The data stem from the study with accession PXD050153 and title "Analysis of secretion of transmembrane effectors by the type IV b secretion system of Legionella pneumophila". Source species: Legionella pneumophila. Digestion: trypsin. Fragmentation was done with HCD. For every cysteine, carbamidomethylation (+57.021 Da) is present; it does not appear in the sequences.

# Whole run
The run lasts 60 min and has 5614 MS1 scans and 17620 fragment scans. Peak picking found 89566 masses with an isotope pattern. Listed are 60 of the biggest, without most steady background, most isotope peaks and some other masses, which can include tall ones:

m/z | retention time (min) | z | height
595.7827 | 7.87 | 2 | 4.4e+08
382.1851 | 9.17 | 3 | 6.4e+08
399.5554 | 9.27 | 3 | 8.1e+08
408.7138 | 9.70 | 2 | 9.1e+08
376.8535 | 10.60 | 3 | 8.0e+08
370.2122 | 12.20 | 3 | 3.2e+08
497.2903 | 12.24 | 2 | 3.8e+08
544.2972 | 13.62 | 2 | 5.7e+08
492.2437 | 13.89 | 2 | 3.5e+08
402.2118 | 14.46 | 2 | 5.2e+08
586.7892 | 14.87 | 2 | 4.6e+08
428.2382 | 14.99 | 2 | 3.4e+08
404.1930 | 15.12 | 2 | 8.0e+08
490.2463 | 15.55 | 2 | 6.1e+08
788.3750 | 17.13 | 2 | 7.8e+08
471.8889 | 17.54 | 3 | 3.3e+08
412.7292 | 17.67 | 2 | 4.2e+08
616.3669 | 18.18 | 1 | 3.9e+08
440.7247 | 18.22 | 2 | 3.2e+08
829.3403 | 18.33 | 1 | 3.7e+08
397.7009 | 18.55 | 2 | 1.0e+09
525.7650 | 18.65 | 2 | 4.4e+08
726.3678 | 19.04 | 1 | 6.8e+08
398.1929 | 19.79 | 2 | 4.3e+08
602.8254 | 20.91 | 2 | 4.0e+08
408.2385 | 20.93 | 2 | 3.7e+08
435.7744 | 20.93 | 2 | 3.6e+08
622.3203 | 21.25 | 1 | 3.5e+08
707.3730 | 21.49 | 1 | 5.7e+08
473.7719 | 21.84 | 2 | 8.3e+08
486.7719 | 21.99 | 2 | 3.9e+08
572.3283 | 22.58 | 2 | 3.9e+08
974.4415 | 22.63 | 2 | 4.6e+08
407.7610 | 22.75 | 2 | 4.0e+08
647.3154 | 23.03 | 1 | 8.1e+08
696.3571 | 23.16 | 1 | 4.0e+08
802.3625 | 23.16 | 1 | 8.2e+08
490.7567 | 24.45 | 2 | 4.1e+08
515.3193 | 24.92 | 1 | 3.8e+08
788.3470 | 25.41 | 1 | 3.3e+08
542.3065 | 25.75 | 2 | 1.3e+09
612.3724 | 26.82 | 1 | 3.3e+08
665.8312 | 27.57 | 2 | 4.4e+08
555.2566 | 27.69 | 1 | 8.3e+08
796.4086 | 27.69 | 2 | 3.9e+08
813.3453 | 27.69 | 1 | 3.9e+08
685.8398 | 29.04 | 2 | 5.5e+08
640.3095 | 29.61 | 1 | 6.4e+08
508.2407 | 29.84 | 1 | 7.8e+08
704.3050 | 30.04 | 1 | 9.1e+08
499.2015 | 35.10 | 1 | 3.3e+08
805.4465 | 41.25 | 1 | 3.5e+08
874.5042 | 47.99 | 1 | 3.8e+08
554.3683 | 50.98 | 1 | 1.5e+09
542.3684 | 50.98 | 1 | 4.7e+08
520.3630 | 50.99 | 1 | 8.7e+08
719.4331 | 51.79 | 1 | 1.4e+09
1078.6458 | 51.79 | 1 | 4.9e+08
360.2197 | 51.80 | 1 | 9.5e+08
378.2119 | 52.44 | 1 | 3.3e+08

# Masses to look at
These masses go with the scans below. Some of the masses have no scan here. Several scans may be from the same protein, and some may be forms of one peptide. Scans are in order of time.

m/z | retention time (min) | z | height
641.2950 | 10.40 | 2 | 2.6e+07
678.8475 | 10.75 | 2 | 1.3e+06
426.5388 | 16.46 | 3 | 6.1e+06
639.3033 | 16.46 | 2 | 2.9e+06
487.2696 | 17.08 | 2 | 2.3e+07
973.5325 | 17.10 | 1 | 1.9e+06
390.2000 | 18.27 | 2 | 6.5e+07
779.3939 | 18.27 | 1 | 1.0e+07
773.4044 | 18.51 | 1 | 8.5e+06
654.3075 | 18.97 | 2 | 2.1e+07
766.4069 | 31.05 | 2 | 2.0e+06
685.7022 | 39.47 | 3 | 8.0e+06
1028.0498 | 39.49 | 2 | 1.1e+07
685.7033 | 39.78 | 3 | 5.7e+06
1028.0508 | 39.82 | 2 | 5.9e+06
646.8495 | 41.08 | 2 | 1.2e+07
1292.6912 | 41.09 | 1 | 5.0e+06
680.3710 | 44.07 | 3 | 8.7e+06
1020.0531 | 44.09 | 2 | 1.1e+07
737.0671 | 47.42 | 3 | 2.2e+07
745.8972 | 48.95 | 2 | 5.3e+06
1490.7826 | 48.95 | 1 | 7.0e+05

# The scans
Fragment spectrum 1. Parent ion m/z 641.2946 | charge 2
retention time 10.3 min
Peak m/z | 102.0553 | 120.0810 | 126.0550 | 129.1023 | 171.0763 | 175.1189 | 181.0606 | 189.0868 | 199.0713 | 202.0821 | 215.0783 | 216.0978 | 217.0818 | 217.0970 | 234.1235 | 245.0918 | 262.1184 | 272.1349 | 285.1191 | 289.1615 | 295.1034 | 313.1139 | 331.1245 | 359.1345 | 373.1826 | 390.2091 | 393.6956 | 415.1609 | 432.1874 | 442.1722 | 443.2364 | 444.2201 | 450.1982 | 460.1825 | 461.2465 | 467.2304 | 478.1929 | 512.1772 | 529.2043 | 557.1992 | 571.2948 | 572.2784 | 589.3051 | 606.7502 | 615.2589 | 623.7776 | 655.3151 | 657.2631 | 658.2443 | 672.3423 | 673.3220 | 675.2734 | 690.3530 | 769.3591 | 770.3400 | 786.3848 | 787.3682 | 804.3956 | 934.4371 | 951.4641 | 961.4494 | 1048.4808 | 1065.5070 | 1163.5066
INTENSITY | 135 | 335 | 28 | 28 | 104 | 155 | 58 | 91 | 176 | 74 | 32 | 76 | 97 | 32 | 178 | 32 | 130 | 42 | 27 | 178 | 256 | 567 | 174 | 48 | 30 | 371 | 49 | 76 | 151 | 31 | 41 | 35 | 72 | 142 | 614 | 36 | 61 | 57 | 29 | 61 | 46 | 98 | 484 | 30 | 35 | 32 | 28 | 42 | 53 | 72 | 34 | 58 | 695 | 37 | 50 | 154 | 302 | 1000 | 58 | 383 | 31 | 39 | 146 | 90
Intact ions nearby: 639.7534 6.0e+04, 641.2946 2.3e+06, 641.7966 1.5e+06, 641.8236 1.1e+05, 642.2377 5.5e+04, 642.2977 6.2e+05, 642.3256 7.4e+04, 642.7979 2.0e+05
Sequence: ESNFNTQATNR (99%)
Labelled peaks:
mz,ion
804.3956,y7
690.3530,y6
461.2465,y4
313.1139,b3-H2O
589.3051,y5
951.4641,y8
390.2091,y3
120.0810,immonium F
787.3682,y7-NH3
234.1235,NF-CO internal
289.1615,y2
199.0713,b2-H2O
331.1245,b3
175.1189,y1
786.3848,y7-H2O
1065.5070,y9
460.1825,b4-H2O
102.0553,a1
262.1184,NF internal
572.2784,y5-NH3
217.0818,b2
189.0868,a2
216.0978,NT internal
202.0821,SN internal
450.1982,a4
672.3423,y6-H2O
478.1929,b4
675.2734,b6-H2O
934.4371,y8-NH3
393.6956,y7-H2O++
571.2948,y5-H2O
272.1349,y2-NH3
443.2364,y4-H2O
1048.4808,y9-NH3
467.2304,y8-H2O++
444.2201,y4-NH3
673.3220,y6-NH3
373.1826,y3-NH3

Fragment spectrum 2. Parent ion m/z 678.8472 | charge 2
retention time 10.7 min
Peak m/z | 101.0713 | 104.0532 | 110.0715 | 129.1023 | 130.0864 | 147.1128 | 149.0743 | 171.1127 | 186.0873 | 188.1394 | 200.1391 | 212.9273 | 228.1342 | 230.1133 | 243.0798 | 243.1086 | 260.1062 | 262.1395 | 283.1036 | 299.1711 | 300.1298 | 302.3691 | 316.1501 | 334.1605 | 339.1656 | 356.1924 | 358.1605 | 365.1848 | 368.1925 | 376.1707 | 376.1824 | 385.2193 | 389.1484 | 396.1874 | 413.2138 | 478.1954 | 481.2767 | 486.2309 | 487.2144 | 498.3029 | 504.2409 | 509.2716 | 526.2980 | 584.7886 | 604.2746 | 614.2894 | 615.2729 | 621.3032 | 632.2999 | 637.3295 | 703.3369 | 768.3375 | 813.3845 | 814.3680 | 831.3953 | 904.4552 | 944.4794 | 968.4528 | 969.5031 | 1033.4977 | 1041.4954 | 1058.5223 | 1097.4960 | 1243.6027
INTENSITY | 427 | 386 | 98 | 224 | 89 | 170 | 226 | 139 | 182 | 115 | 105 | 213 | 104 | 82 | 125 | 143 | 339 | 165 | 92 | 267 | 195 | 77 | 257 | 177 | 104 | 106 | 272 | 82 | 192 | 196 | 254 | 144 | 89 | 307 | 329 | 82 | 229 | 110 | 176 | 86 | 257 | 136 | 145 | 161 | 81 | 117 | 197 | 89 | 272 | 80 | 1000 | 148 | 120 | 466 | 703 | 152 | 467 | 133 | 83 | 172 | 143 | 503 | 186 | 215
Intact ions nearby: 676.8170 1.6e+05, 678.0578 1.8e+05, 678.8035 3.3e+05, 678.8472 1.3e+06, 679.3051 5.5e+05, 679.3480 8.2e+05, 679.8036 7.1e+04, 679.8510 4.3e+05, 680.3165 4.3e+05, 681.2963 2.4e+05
Sequence: IGQNLQAQQNDK (99%)
Labelled peaks:
mz,ion
703.3369,y6
831.3953,y7
1058.5223,y9
944.4794,y8
814.3680,y7-NH3
101.0713,immonium Q
413.2138,b4
396.1874,b4-NH3
632.2999,y5
299.1711,b3
504.2409,y4
376.1824,y3
129.1023,y1-H2O
1243.6027,y11
615.2729,y5-NH3
300.1298,GQN internal
186.0873,GQ internal
487.2144,y4-NH3
147.1128,y1
262.1395,y2
584.7886,y10-H2O++
526.2980,b5
385.2193,a4
1041.4954,y9-NH3
243.1086,QN internal
171.1127,b2
509.2716,b5-NH3
813.3845,y7-H2O
614.2894,y5-H2O
486.2309,y4-H2O
356.1924,QNL internal
200.1391,NL-CO internal
228.1342,NL internal
130.0864,y1-NH3
498.3029,a5
637.3295,b6-NH3

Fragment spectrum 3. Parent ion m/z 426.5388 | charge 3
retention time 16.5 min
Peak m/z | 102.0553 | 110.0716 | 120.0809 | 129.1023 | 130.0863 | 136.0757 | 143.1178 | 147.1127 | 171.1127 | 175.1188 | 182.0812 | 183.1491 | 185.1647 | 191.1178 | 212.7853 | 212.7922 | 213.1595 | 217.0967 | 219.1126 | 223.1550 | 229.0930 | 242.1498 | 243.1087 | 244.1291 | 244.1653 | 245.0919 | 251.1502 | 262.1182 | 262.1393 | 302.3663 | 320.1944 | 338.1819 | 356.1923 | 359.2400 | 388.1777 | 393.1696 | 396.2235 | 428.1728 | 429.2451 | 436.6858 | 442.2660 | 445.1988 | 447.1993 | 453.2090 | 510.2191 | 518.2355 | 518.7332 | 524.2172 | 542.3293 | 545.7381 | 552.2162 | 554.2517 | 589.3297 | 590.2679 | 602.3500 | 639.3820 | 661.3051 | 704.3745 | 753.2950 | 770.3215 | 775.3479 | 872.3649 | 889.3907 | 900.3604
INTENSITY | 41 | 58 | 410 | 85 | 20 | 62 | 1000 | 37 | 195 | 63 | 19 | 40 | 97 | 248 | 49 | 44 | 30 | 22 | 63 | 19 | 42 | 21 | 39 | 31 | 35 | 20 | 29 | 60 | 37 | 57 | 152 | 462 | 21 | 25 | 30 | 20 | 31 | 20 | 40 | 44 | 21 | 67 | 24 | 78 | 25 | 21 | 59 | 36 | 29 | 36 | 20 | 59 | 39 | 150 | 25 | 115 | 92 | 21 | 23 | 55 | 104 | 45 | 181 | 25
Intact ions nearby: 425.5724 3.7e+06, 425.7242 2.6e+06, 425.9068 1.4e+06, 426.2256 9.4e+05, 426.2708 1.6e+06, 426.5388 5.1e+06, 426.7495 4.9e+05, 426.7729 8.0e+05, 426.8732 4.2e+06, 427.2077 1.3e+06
Sequence: GIAFNNAHDYR (99%)
Labelled peaks:
mz,ion
143.1178,a2
338.1819,y2
120.0809,immonium F
191.1178,AF-CO internal
171.1127,b2
889.3907,y7
590.2679,y4
775.3479,y6
661.3051,y5
453.2090,y3
445.1988,y7++
219.1126,AF internal
175.1188,y1
136.0757,immonium Y
262.1182,FN internal
554.2517,y9++
518.7332,y8++
110.0716,immonium H
872.3649,y7-NH3
436.6858,y7-NH3++
229.0930,NN internal
545.7381,y9-NH3++
388.1777,y6++
510.2191,y8-NH3++
447.1993,AFNN internal
242.1498,b3

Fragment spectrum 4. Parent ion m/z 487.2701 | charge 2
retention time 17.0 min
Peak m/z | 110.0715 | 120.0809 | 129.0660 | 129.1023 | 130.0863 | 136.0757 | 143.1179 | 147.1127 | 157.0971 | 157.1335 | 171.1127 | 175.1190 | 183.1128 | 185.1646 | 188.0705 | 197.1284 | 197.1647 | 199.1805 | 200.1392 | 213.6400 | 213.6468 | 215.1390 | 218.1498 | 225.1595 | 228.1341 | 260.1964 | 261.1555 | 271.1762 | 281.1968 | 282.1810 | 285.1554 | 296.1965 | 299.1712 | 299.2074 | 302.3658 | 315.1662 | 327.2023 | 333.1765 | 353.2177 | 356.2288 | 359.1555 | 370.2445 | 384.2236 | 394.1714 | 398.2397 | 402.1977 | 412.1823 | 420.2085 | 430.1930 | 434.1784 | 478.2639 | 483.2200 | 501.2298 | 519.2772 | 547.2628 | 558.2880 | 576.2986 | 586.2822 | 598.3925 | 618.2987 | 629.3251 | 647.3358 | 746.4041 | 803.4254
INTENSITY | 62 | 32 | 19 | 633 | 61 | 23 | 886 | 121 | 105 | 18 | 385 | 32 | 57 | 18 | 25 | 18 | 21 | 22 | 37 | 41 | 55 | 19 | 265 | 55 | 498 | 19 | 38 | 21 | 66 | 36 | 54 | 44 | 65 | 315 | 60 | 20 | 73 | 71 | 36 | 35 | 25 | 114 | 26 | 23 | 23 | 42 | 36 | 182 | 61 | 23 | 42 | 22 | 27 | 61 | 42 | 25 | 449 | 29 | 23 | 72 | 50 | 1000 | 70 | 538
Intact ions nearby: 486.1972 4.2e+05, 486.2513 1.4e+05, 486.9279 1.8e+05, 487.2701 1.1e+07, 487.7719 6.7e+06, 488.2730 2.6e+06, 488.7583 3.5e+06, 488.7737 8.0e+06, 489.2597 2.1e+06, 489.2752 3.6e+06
Sequence: GLGVAGVSDAK (99%)
Labelled peaks:
mz,ion
647.3358,y7
143.1179,a2
129.1023,y1-H2O
803.4254,y9
228.1341,b3
576.2986,y6
171.1127,b2
299.2074,a4
218.1498,y2
420.2085,y4
147.1127,y1
370.2445,a5
157.0971,GV internal
327.2023,b4
333.1765,y3
746.4041,y8
519.2772,y5
130.0863,y1-NH3
285.1554,GVAG internal
629.3251,y7-H2O
402.1977,y4-H2O
478.2639,parent-H2O++
200.1392,a3
359.1555,GVSD internal
558.2880,y6-H2O
398.2397,b5
315.1662,y3-H2O
129.0660,AG internal

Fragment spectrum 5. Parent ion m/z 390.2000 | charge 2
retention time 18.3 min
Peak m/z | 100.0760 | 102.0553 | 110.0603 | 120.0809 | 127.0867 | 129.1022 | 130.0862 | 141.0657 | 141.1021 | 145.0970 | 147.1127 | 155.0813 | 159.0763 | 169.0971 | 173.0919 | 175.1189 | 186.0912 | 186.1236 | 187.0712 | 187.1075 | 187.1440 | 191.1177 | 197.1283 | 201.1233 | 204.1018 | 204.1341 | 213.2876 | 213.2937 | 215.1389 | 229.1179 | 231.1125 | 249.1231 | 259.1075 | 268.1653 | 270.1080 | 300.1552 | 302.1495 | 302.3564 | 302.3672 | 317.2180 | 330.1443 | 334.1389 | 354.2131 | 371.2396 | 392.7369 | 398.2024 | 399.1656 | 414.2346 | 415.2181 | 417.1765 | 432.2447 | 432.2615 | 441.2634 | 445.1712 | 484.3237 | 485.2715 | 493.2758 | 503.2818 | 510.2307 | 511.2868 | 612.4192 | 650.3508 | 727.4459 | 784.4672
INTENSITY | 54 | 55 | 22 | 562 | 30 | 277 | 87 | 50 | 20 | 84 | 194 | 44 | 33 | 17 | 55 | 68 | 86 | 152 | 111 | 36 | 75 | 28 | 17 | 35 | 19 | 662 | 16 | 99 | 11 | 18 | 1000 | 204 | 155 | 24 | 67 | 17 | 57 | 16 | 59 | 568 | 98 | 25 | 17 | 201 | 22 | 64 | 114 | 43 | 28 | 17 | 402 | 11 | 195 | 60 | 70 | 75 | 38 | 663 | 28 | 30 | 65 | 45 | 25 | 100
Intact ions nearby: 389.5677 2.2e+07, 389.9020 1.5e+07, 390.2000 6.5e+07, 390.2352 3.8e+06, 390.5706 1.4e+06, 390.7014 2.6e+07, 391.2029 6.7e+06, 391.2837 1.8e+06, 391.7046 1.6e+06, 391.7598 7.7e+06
Sequence: EFADLGK (99%)
Labelled peaks:
mz,ion
503.2818,y5
204.1341,y2
317.2180,y3
120.0809,immonium F
432.2447,y4
129.1022,y1-H2O
249.1231,a2
147.1127,y1
259.1075,b2-H2O
186.1236,y2-H2O
187.0712,AD internal
330.1443,b3-H2O
130.0862,y1-NH3
485.2715,y5-H2O
445.1712,b4-H2O
102.0553,a1
650.3508,y6
414.2346,y4-H2O
187.1075,y2-NH3
201.1233,DL-CO internal
159.0763,AD-CO internal
415.2181,y4-NH3
334.1389,FAD internal
229.1179,DL internal
300.1552,ADL internal

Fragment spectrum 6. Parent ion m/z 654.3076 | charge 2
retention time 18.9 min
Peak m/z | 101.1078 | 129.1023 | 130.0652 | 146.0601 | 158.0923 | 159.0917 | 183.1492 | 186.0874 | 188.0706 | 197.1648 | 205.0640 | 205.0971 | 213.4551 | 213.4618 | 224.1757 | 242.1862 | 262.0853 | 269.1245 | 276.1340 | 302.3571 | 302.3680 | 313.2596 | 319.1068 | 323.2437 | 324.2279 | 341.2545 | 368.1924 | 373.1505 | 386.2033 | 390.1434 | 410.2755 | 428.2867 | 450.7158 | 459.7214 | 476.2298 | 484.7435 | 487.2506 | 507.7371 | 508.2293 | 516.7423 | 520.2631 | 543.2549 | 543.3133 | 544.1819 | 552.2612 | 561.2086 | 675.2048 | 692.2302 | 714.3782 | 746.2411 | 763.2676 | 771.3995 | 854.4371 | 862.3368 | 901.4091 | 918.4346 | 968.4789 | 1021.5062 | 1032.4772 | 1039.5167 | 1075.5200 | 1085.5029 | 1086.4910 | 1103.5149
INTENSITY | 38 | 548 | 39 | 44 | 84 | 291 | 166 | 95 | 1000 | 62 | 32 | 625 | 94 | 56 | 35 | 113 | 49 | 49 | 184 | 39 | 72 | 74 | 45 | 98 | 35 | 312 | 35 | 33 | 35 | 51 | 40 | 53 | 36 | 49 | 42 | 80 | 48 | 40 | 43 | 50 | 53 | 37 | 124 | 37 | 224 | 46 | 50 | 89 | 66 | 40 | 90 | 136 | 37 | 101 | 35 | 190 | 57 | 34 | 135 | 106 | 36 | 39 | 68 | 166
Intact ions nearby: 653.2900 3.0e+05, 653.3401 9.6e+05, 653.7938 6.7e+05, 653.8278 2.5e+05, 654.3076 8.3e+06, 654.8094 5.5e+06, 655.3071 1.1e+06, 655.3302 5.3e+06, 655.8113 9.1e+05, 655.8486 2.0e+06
Sequence: KIVSDGNGM(+15.99)NAW (99%)
Labelled peaks:
mz,ion
205.0971,y1
341.2545,b3
159.0917,immonium W
552.2612,b11++
918.4346,b9
276.1340,y2
1103.5149,b11
771.3995,b8
1032.4772,b10
543.3133,b5
242.1862,b2
1039.5167,b11-CH4SO
323.2437,b3-H2O
186.0874,NA internal
158.0923,NA-CO internal
313.2596,a3
1086.4910,b11-NH3
714.3782,b7
968.4789,b10-CH4SO
428.2867,b4
390.1434,GM(+15.99)NA internal
516.7423,b10++
459.7214,b9++
262.0853,M(+15.99)N internal
319.1068,NGM(+15.99) internal
508.2293,b10-NH3++
507.7371,b10-H2O++
410.2755,b4-H2O
1085.5029,b11-H2O
101.1078,a1
543.2549,b11-H2O++
854.4371,b9-CH4SO
450.7158,b9-H2O++
1075.5200,a11
386.2033,b8++
224.1757,b2-H2O
901.4091,b9-NH3
324.2279,b3-NH3
373.1505,y3-NH3
205.0640,GM(+15.99) internal

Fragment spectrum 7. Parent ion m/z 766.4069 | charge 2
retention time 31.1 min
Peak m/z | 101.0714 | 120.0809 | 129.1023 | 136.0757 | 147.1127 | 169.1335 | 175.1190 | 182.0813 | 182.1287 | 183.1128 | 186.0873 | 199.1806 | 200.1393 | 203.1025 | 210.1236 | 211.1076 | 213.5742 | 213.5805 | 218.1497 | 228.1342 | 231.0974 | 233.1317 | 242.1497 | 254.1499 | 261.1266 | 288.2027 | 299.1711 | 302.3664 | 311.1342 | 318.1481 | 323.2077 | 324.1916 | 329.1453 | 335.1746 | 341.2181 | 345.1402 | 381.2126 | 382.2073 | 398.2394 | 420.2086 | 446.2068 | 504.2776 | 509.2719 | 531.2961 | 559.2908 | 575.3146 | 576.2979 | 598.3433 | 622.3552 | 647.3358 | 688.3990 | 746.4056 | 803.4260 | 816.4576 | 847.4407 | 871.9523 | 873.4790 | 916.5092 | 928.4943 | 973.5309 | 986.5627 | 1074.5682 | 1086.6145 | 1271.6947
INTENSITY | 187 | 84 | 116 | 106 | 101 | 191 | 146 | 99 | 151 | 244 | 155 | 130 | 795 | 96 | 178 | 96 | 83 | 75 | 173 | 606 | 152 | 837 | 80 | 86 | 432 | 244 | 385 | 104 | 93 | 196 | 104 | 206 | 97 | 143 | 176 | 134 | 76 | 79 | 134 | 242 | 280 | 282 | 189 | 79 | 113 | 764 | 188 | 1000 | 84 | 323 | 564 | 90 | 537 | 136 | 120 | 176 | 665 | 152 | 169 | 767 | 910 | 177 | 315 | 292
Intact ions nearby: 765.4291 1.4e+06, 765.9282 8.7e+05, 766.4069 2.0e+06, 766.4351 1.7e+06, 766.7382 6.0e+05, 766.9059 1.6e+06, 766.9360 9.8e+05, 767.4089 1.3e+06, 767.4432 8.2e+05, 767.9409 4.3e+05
Compared with scan 4, this peptide measures about 558.27 Da heavier. Shared peaks include scan 4's y1, y2, y4, y6, y7, y8 and y9.
Sequence: M(+15.99)IGQLGLGVAGVSDAK (90%)
Labelled peaks:
mz,ion
233.1317,a2
200.1393,y2-H2O
973.5309,y11
228.1342,GLG internal
803.4260,y9
261.1266,b2
299.1711,IGQ internal
647.3358,y7
1086.6145,y12
1271.6947,y14
446.2068,b4
420.2086,y4
318.1481,b3
576.2979,y6
101.0714,immonium Q
341.2181,LGLG internal
218.1497,y2
916.5092,y10
129.1023,y1-H2O
559.2908,b5
147.1127,y1
746.4056,y8
254.1499,b3-CH4SO
531.2961,a5
382.2073,b4-CH4SO

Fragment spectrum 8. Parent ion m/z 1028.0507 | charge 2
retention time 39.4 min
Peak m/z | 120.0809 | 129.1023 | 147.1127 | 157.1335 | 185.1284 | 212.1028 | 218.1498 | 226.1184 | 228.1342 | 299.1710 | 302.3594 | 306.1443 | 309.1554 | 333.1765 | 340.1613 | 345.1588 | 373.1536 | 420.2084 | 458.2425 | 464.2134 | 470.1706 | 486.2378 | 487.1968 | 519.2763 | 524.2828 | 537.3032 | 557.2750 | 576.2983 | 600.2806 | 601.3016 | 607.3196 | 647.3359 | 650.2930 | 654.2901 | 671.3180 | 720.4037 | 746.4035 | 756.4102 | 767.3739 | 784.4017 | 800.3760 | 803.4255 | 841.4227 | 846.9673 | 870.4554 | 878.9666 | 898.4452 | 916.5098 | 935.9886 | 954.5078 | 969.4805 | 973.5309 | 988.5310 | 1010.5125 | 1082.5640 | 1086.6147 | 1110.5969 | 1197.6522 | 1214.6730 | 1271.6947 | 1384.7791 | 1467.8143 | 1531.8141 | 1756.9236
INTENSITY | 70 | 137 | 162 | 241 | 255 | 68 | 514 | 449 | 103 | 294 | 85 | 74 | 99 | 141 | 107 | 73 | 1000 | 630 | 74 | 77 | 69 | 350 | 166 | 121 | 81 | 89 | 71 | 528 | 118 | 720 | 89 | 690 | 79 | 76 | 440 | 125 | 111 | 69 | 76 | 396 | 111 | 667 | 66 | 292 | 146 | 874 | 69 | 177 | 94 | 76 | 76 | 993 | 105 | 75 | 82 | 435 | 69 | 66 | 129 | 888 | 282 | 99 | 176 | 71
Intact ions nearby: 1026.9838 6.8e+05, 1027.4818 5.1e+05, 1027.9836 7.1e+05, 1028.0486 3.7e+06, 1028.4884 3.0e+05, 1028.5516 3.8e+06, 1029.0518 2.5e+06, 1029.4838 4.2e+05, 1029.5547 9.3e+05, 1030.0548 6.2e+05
Relative to scan 7, the neutral mass is about 523.29 Da heavier. Recurring here: that scan's y6, y7, y8, y9, y10, y11, y12 and y14. Shifted by that mass: that scan's b2 to 784.4017 (b7 here), b3 to 841.4227 (b8 here), b4 to 969.4805 (b9 here), b5 to 1082.5640 (b10 here).
Sequence: AINPQM(+15.99)IGQLGLGVAGVSDAK (99%)
Labelled peaks:
mz,ion
373.1536,PQM(+15.99) internal
973.5309,y11
1271.6947,y14
878.9666,y18++
647.3359,y7
803.4255,y9
420.2084,y4
576.2983,y6
218.1498,y2
226.1184,PQ internal
671.3180,b6
1086.6147,y12
784.4017,b7
486.2378,PQM(+15.99)I internal
299.1710,b3
846.9673,y18-CH4SO++
1384.7791,y15
185.1284,b2
157.1335,a2
916.5098,y10
1531.8141,y16
487.1968,NPQM(+15.99) internal
147.1127,y1
870.4554,y18-NH3++
333.1765,y3
129.1023,y1-H2O
1214.6730,y13
720.4037,b7-CH4SO
519.2763,y5
746.4035,y8
340.1613,NPQ internal
228.1342,IN internal
1467.8143,y16-CH4SO
935.9886,y19++
607.3196,b6-CH4SO
1082.5640,b10
524.2828,b5
767.3739,b7-NH3
969.4805,b9
654.2901,b6-NH3
1756.9236,y18
756.4102,a7
212.1028,NP internal
1197.6522,y13-NH3
841.4227,b8

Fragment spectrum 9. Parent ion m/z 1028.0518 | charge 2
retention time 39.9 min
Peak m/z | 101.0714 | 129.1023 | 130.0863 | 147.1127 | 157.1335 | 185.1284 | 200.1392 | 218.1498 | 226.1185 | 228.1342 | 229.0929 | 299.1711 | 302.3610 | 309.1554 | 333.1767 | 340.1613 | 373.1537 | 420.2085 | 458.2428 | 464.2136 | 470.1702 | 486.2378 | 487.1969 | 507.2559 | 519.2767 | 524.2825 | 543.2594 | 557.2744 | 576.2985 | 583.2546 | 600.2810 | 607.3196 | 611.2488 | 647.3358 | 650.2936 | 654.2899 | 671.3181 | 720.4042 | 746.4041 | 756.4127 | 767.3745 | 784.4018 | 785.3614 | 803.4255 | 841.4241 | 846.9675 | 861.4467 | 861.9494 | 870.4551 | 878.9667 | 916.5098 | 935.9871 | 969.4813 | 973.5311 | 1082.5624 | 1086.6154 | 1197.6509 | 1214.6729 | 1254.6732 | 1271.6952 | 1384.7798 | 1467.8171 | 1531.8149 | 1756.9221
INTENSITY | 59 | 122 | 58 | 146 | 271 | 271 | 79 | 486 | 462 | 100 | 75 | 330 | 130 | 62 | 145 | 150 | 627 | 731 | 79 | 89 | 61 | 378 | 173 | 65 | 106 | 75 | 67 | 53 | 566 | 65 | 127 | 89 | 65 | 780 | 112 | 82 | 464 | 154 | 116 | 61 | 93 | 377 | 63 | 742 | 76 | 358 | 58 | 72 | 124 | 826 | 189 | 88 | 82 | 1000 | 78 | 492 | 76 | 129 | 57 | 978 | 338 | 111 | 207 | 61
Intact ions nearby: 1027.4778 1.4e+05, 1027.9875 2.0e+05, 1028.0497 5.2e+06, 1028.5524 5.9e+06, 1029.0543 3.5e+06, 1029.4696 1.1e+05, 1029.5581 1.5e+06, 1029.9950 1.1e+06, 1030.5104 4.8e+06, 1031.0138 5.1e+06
Same precursor as scan 8. Shared peaks include that scan's y12, y13, y14, y15, y16, y18, y18++ and y19++.
Sequence: AINPQM(+15.99)IGQLGLGVAGVSDAK (99%)
Labelled peaks:
mz,ion
973.5311,y11
1271.6952,y14
878.9667,y18++
647.3358,y7
803.4255,y9
420.2085,y4
373.1537,PQM(+15.99) internal
576.2985,y6
1086.6154,y12
218.1498,y2
671.3181,b6
226.1185,PQ internal
486.2378,PQM(+15.99)I internal
784.4018,b7
846.9675,y18-CH4SO++
1384.7798,y15
299.1711,b3
185.1284,b2
157.1335,a2
1531.8149,y16
916.5098,y10
487.1969,NPQM(+15.99) internal
720.4042,b7-CH4SO
340.1613,NPQ internal
147.1127,y1
333.1767,y3
1214.6729,y13
870.4551,y18-NH3++
129.1023,y1-H2O
746.4041,y8
1467.8171,y16-CH4SO
519.2767,y5
228.1342,IN internal
767.3745,b7-NH3
607.3196,b6-CH4SO
935.9871,y19++
654.2899,b6-NH3
969.4813,b9
200.1392,y2-H2O
1082.5624,b10
1197.6509,y13-NH3
841.4241,b8
524.2825,b5
543.2594,PQM(+15.99)IG internal
507.2559,b5-NH3
1756.9221,y18
101.0714,immonium Q
130.0863,y1-NH3
1254.6732,y14-NH3

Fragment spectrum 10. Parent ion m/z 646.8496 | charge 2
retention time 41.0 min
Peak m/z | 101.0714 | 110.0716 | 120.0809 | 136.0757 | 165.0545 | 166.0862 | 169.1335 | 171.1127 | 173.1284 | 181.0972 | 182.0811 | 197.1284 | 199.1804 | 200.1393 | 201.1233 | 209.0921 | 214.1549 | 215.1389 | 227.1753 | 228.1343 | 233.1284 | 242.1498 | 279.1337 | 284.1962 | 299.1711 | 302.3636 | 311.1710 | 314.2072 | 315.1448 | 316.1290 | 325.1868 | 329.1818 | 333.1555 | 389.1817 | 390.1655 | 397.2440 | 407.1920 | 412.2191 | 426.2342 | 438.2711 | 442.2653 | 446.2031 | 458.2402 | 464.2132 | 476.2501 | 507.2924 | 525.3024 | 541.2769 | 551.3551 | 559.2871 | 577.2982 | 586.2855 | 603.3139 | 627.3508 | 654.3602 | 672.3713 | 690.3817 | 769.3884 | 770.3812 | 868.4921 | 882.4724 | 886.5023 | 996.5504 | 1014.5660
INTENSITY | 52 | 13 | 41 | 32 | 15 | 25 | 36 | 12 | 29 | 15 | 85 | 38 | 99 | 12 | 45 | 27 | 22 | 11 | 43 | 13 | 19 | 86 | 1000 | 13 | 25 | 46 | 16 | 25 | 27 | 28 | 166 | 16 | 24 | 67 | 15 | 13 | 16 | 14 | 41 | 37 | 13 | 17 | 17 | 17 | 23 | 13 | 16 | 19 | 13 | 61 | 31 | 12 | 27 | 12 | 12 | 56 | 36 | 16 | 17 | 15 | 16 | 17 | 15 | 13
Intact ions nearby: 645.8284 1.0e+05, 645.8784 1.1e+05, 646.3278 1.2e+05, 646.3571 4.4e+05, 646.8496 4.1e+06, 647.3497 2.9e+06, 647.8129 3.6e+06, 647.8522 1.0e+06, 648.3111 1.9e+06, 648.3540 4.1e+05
Sequence: LIGSAFTPVQPY (99%)
Labelled peaks:
mz,ion
279.1337,y2
325.1868,PVQ internal
199.1804,a2
182.0811,y1
389.1817,y3-H2O
672.3713,b7-H2O
101.0714,immonium Q
227.1753,b2
120.0809,immonium F
426.2342,TPVQ internal
197.1284,PV internal
690.3817,b7
169.1335,PV-CO internal
136.0757,immonium Y
603.3139,y5
886.5023,b9
329.1818,IGSA internal
407.1920,y3
996.5504,b10-H2O
390.1655,y3-NH3
868.4921,b9-H2O
442.2653,b5
228.1343,VQ internal
1014.5660,b10
284.1962,b3
586.2855,y5-NH3
200.1393,VQ-CO internal
171.1127,IG internal

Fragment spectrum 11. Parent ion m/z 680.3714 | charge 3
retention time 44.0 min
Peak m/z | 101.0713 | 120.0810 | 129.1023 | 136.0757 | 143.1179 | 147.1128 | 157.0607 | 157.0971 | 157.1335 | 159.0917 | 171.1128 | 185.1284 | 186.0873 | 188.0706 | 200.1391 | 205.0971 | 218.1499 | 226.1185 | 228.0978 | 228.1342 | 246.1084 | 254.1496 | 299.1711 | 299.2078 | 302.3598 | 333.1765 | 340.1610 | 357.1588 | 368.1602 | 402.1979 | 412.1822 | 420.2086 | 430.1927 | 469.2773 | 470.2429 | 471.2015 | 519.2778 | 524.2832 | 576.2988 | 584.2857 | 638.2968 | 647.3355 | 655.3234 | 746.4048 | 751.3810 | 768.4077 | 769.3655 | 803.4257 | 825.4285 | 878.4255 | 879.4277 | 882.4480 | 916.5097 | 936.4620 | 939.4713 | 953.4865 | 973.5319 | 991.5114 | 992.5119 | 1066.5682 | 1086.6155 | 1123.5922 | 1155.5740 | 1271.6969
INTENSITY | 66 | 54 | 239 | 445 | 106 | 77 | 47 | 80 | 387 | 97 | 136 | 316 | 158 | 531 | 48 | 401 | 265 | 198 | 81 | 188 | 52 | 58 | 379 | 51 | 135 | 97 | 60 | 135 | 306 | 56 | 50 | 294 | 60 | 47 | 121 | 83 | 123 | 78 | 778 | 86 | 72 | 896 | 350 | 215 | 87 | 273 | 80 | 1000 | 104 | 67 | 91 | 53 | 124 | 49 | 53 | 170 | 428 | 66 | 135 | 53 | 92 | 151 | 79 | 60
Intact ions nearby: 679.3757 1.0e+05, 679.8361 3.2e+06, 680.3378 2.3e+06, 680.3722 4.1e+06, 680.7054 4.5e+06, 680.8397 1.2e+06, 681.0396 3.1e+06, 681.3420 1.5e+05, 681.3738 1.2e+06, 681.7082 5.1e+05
Relative to scan 8, this peptide measures about 15.99 Da lighter. Shared peaks include scan 8's y6, y7, y8, y9, y10, y11, y12 and y14. Moved by the same mass: scan 8's b6 to 655.3234, b7 to 768.4077, b8 to 825.4285, b9 to 953.4865, b10 to 1066.5682.
Sequence: AINPQMIGQLGLGVAGVSDAK (99%)
Labelled peaks:
mz,ion
803.4257,y9
647.3355,y7
576.2988,y6
973.5319,y11
157.1335,a2
299.1711,b3
655.3234,b6
185.1284,b2
420.2086,y4
768.4077,b7
218.1499,y2
129.1023,y1-H2O
746.4048,y8
226.1185,PQ internal
228.1342,IN internal
953.4865,b9
186.0873,GQ internal
1123.5922,b11
171.1128,IG internal
357.1588,PQM internal
916.5097,y10
519.2778,y5
470.2429,PQMI internal
143.1179,IG-CO internal
825.4285,b8
333.1765,y3
1086.6155,y12
751.3810,b7-NH3
471.2015,NPQM internal
157.0971,GV internal
524.2832,b5
147.1128,y1
638.2968,b6-NH3
101.0713,immonium Q
340.1610,NPQ internal
1271.6969,y14
402.1979,y4-H2O
1066.5682,b10
936.4620,b9-NH3
200.1391,y2-H2O

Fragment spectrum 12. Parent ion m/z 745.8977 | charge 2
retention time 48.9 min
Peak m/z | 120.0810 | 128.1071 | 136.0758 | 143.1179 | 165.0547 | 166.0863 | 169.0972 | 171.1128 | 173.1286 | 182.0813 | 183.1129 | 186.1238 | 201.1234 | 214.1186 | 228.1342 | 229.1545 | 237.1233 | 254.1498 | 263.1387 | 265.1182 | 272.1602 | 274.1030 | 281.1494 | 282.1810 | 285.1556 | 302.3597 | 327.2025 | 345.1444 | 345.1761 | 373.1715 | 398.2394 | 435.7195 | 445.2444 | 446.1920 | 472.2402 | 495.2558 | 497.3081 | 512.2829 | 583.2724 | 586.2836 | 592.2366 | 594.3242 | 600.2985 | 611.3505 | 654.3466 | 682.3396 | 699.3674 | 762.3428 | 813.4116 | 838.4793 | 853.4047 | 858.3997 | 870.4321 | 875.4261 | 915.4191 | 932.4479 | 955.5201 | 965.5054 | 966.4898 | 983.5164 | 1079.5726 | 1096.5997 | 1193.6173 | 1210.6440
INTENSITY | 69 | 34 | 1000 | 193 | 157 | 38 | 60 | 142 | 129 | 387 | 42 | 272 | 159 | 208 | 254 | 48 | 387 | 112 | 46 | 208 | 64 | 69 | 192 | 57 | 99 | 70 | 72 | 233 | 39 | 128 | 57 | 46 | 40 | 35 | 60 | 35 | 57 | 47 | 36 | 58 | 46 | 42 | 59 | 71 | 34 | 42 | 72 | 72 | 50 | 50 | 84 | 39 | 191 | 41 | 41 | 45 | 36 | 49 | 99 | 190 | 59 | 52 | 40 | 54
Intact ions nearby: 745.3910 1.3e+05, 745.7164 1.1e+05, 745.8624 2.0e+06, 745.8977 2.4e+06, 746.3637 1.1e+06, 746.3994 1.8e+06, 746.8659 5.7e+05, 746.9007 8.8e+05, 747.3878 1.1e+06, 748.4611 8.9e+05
Sequence: VTGDVNLNGLLNVY (99%)
Labelled peaks:
mz,ion
136.0758,immonium Y
182.0813,y1
186.1238,VN-CO internal
228.1342,NL internal
214.1186,VN internal
143.1179,GL-CO internal
281.1494,y2
870.4321,b9
983.5164,b10
201.1234,b2
171.1128,GL internal
173.1286,a2
373.1715,b4
966.4898,b10-NH3
285.1556,LNG internal
853.4047,b9-NH3
327.2025,VNL internal
699.3674,b7
274.1030,TGD internal
472.2402,b5
1079.5726,b11-NH3
586.2836,b6
398.2394,LNGL internal
1210.6440,b12
1096.5997,b11
813.4116,b8
965.5054,b10-H2O
263.1387,y2-H2O
183.1129,b2-H2O
682.3396,b7-NH3
1193.6173,b12-NH3
345.1761,a4
955.5201,a10

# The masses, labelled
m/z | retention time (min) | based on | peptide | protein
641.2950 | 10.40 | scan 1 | ESNFNTQATNR | LYZ of Gallus gallus, a contaminant
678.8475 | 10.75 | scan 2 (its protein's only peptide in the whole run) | IGQNLQAQQNDK | SM-20-like protein (A0A378K0X1) (rests on one peptide)
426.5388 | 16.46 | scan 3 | GIAFNNAHDYR | Outer membrane beta-barrel protein (A0A2S8CER9)
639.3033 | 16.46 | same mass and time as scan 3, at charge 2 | GIAFNNAHDYR | Outer membrane beta-barrel protein (A0A2S8CER9)
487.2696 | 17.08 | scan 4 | GLGVAGVSDAK | Outer membrane beta-barrel protein (A0A2S8CER9)
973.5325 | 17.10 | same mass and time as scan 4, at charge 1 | GLGVAGVSDAK | Outer membrane beta-barrel protein (A0A2S8CER9)
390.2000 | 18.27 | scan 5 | EFADLGK | Outer membrane beta-barrel protein (A0A2S8CER9)
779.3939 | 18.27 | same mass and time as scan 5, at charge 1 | EFADLGK | Outer membrane beta-barrel protein (A0A2S8CER9)
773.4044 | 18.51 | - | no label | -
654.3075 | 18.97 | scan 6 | KIVSDGNGM(+15.99)NAW | LYZ of Gallus gallus, a contaminant
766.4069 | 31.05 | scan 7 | M(+15.99)IGQLGLGVAGVSDAK | Outer membrane beta-barrel protein (A0A2S8CER9)
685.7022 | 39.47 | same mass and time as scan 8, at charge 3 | AINPQM(+15.99)IGQLGLGVAGVSDAK | Outer membrane beta-barrel protein (A0A2S8CER9)
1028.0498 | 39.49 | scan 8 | AINPQM(+15.99)IGQLGLGVAGVSDAK | Outer membrane beta-barrel protein (A0A2S8CER9)
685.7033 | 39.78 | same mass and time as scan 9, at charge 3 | AINPQM(+15.99)IGQLGLGVAGVSDAK | Outer membrane beta-barrel protein (A0A2S8CER9)
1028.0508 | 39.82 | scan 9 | AINPQM(+15.99)IGQLGLGVAGVSDAK | Outer membrane beta-barrel protein (A0A2S8CER9)
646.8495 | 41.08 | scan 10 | LIGSAFTPVQPY | Outer membrane beta-barrel protein (A0A2S8CER9)
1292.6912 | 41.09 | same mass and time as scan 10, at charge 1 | LIGSAFTPVQPY | Outer membrane beta-barrel protein (A0A2S8CER9)
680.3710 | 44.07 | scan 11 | AINPQMIGQLGLGVAGVSDAK | Outer membrane beta-barrel protein (A0A2S8CER9)
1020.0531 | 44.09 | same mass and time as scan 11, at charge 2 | AINPQMIGQLGLGVAGVSDAK | Outer membrane beta-barrel protein (A0A2S8CER9)
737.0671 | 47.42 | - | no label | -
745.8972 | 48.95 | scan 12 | VTGDVNLNGLLNVY | Outer membrane beta-barrel protein (A0A2S8CER9)
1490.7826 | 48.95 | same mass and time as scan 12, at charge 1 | VTGDVNLNGLLNVY | Outer membrane beta-barrel protein (A0A2S8CER9)

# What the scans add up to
- Scans 1 and 6: 2 peptides of Lysozyme C (LYZ, P00698, Gallus gallus), a common contaminant. These scans cover residues 53-63 and 115-126 of its 147 residues.
- Scans 3, 4, 5, 7, 8, 9, 10, 11 and 12: 7 peptides of Outer membrane beta-barrel protein (JBK99_11505, A0A2S8CER9). These scans cover residues 98-132, 149-160, 166-176 and 221-227 of its 260 residues.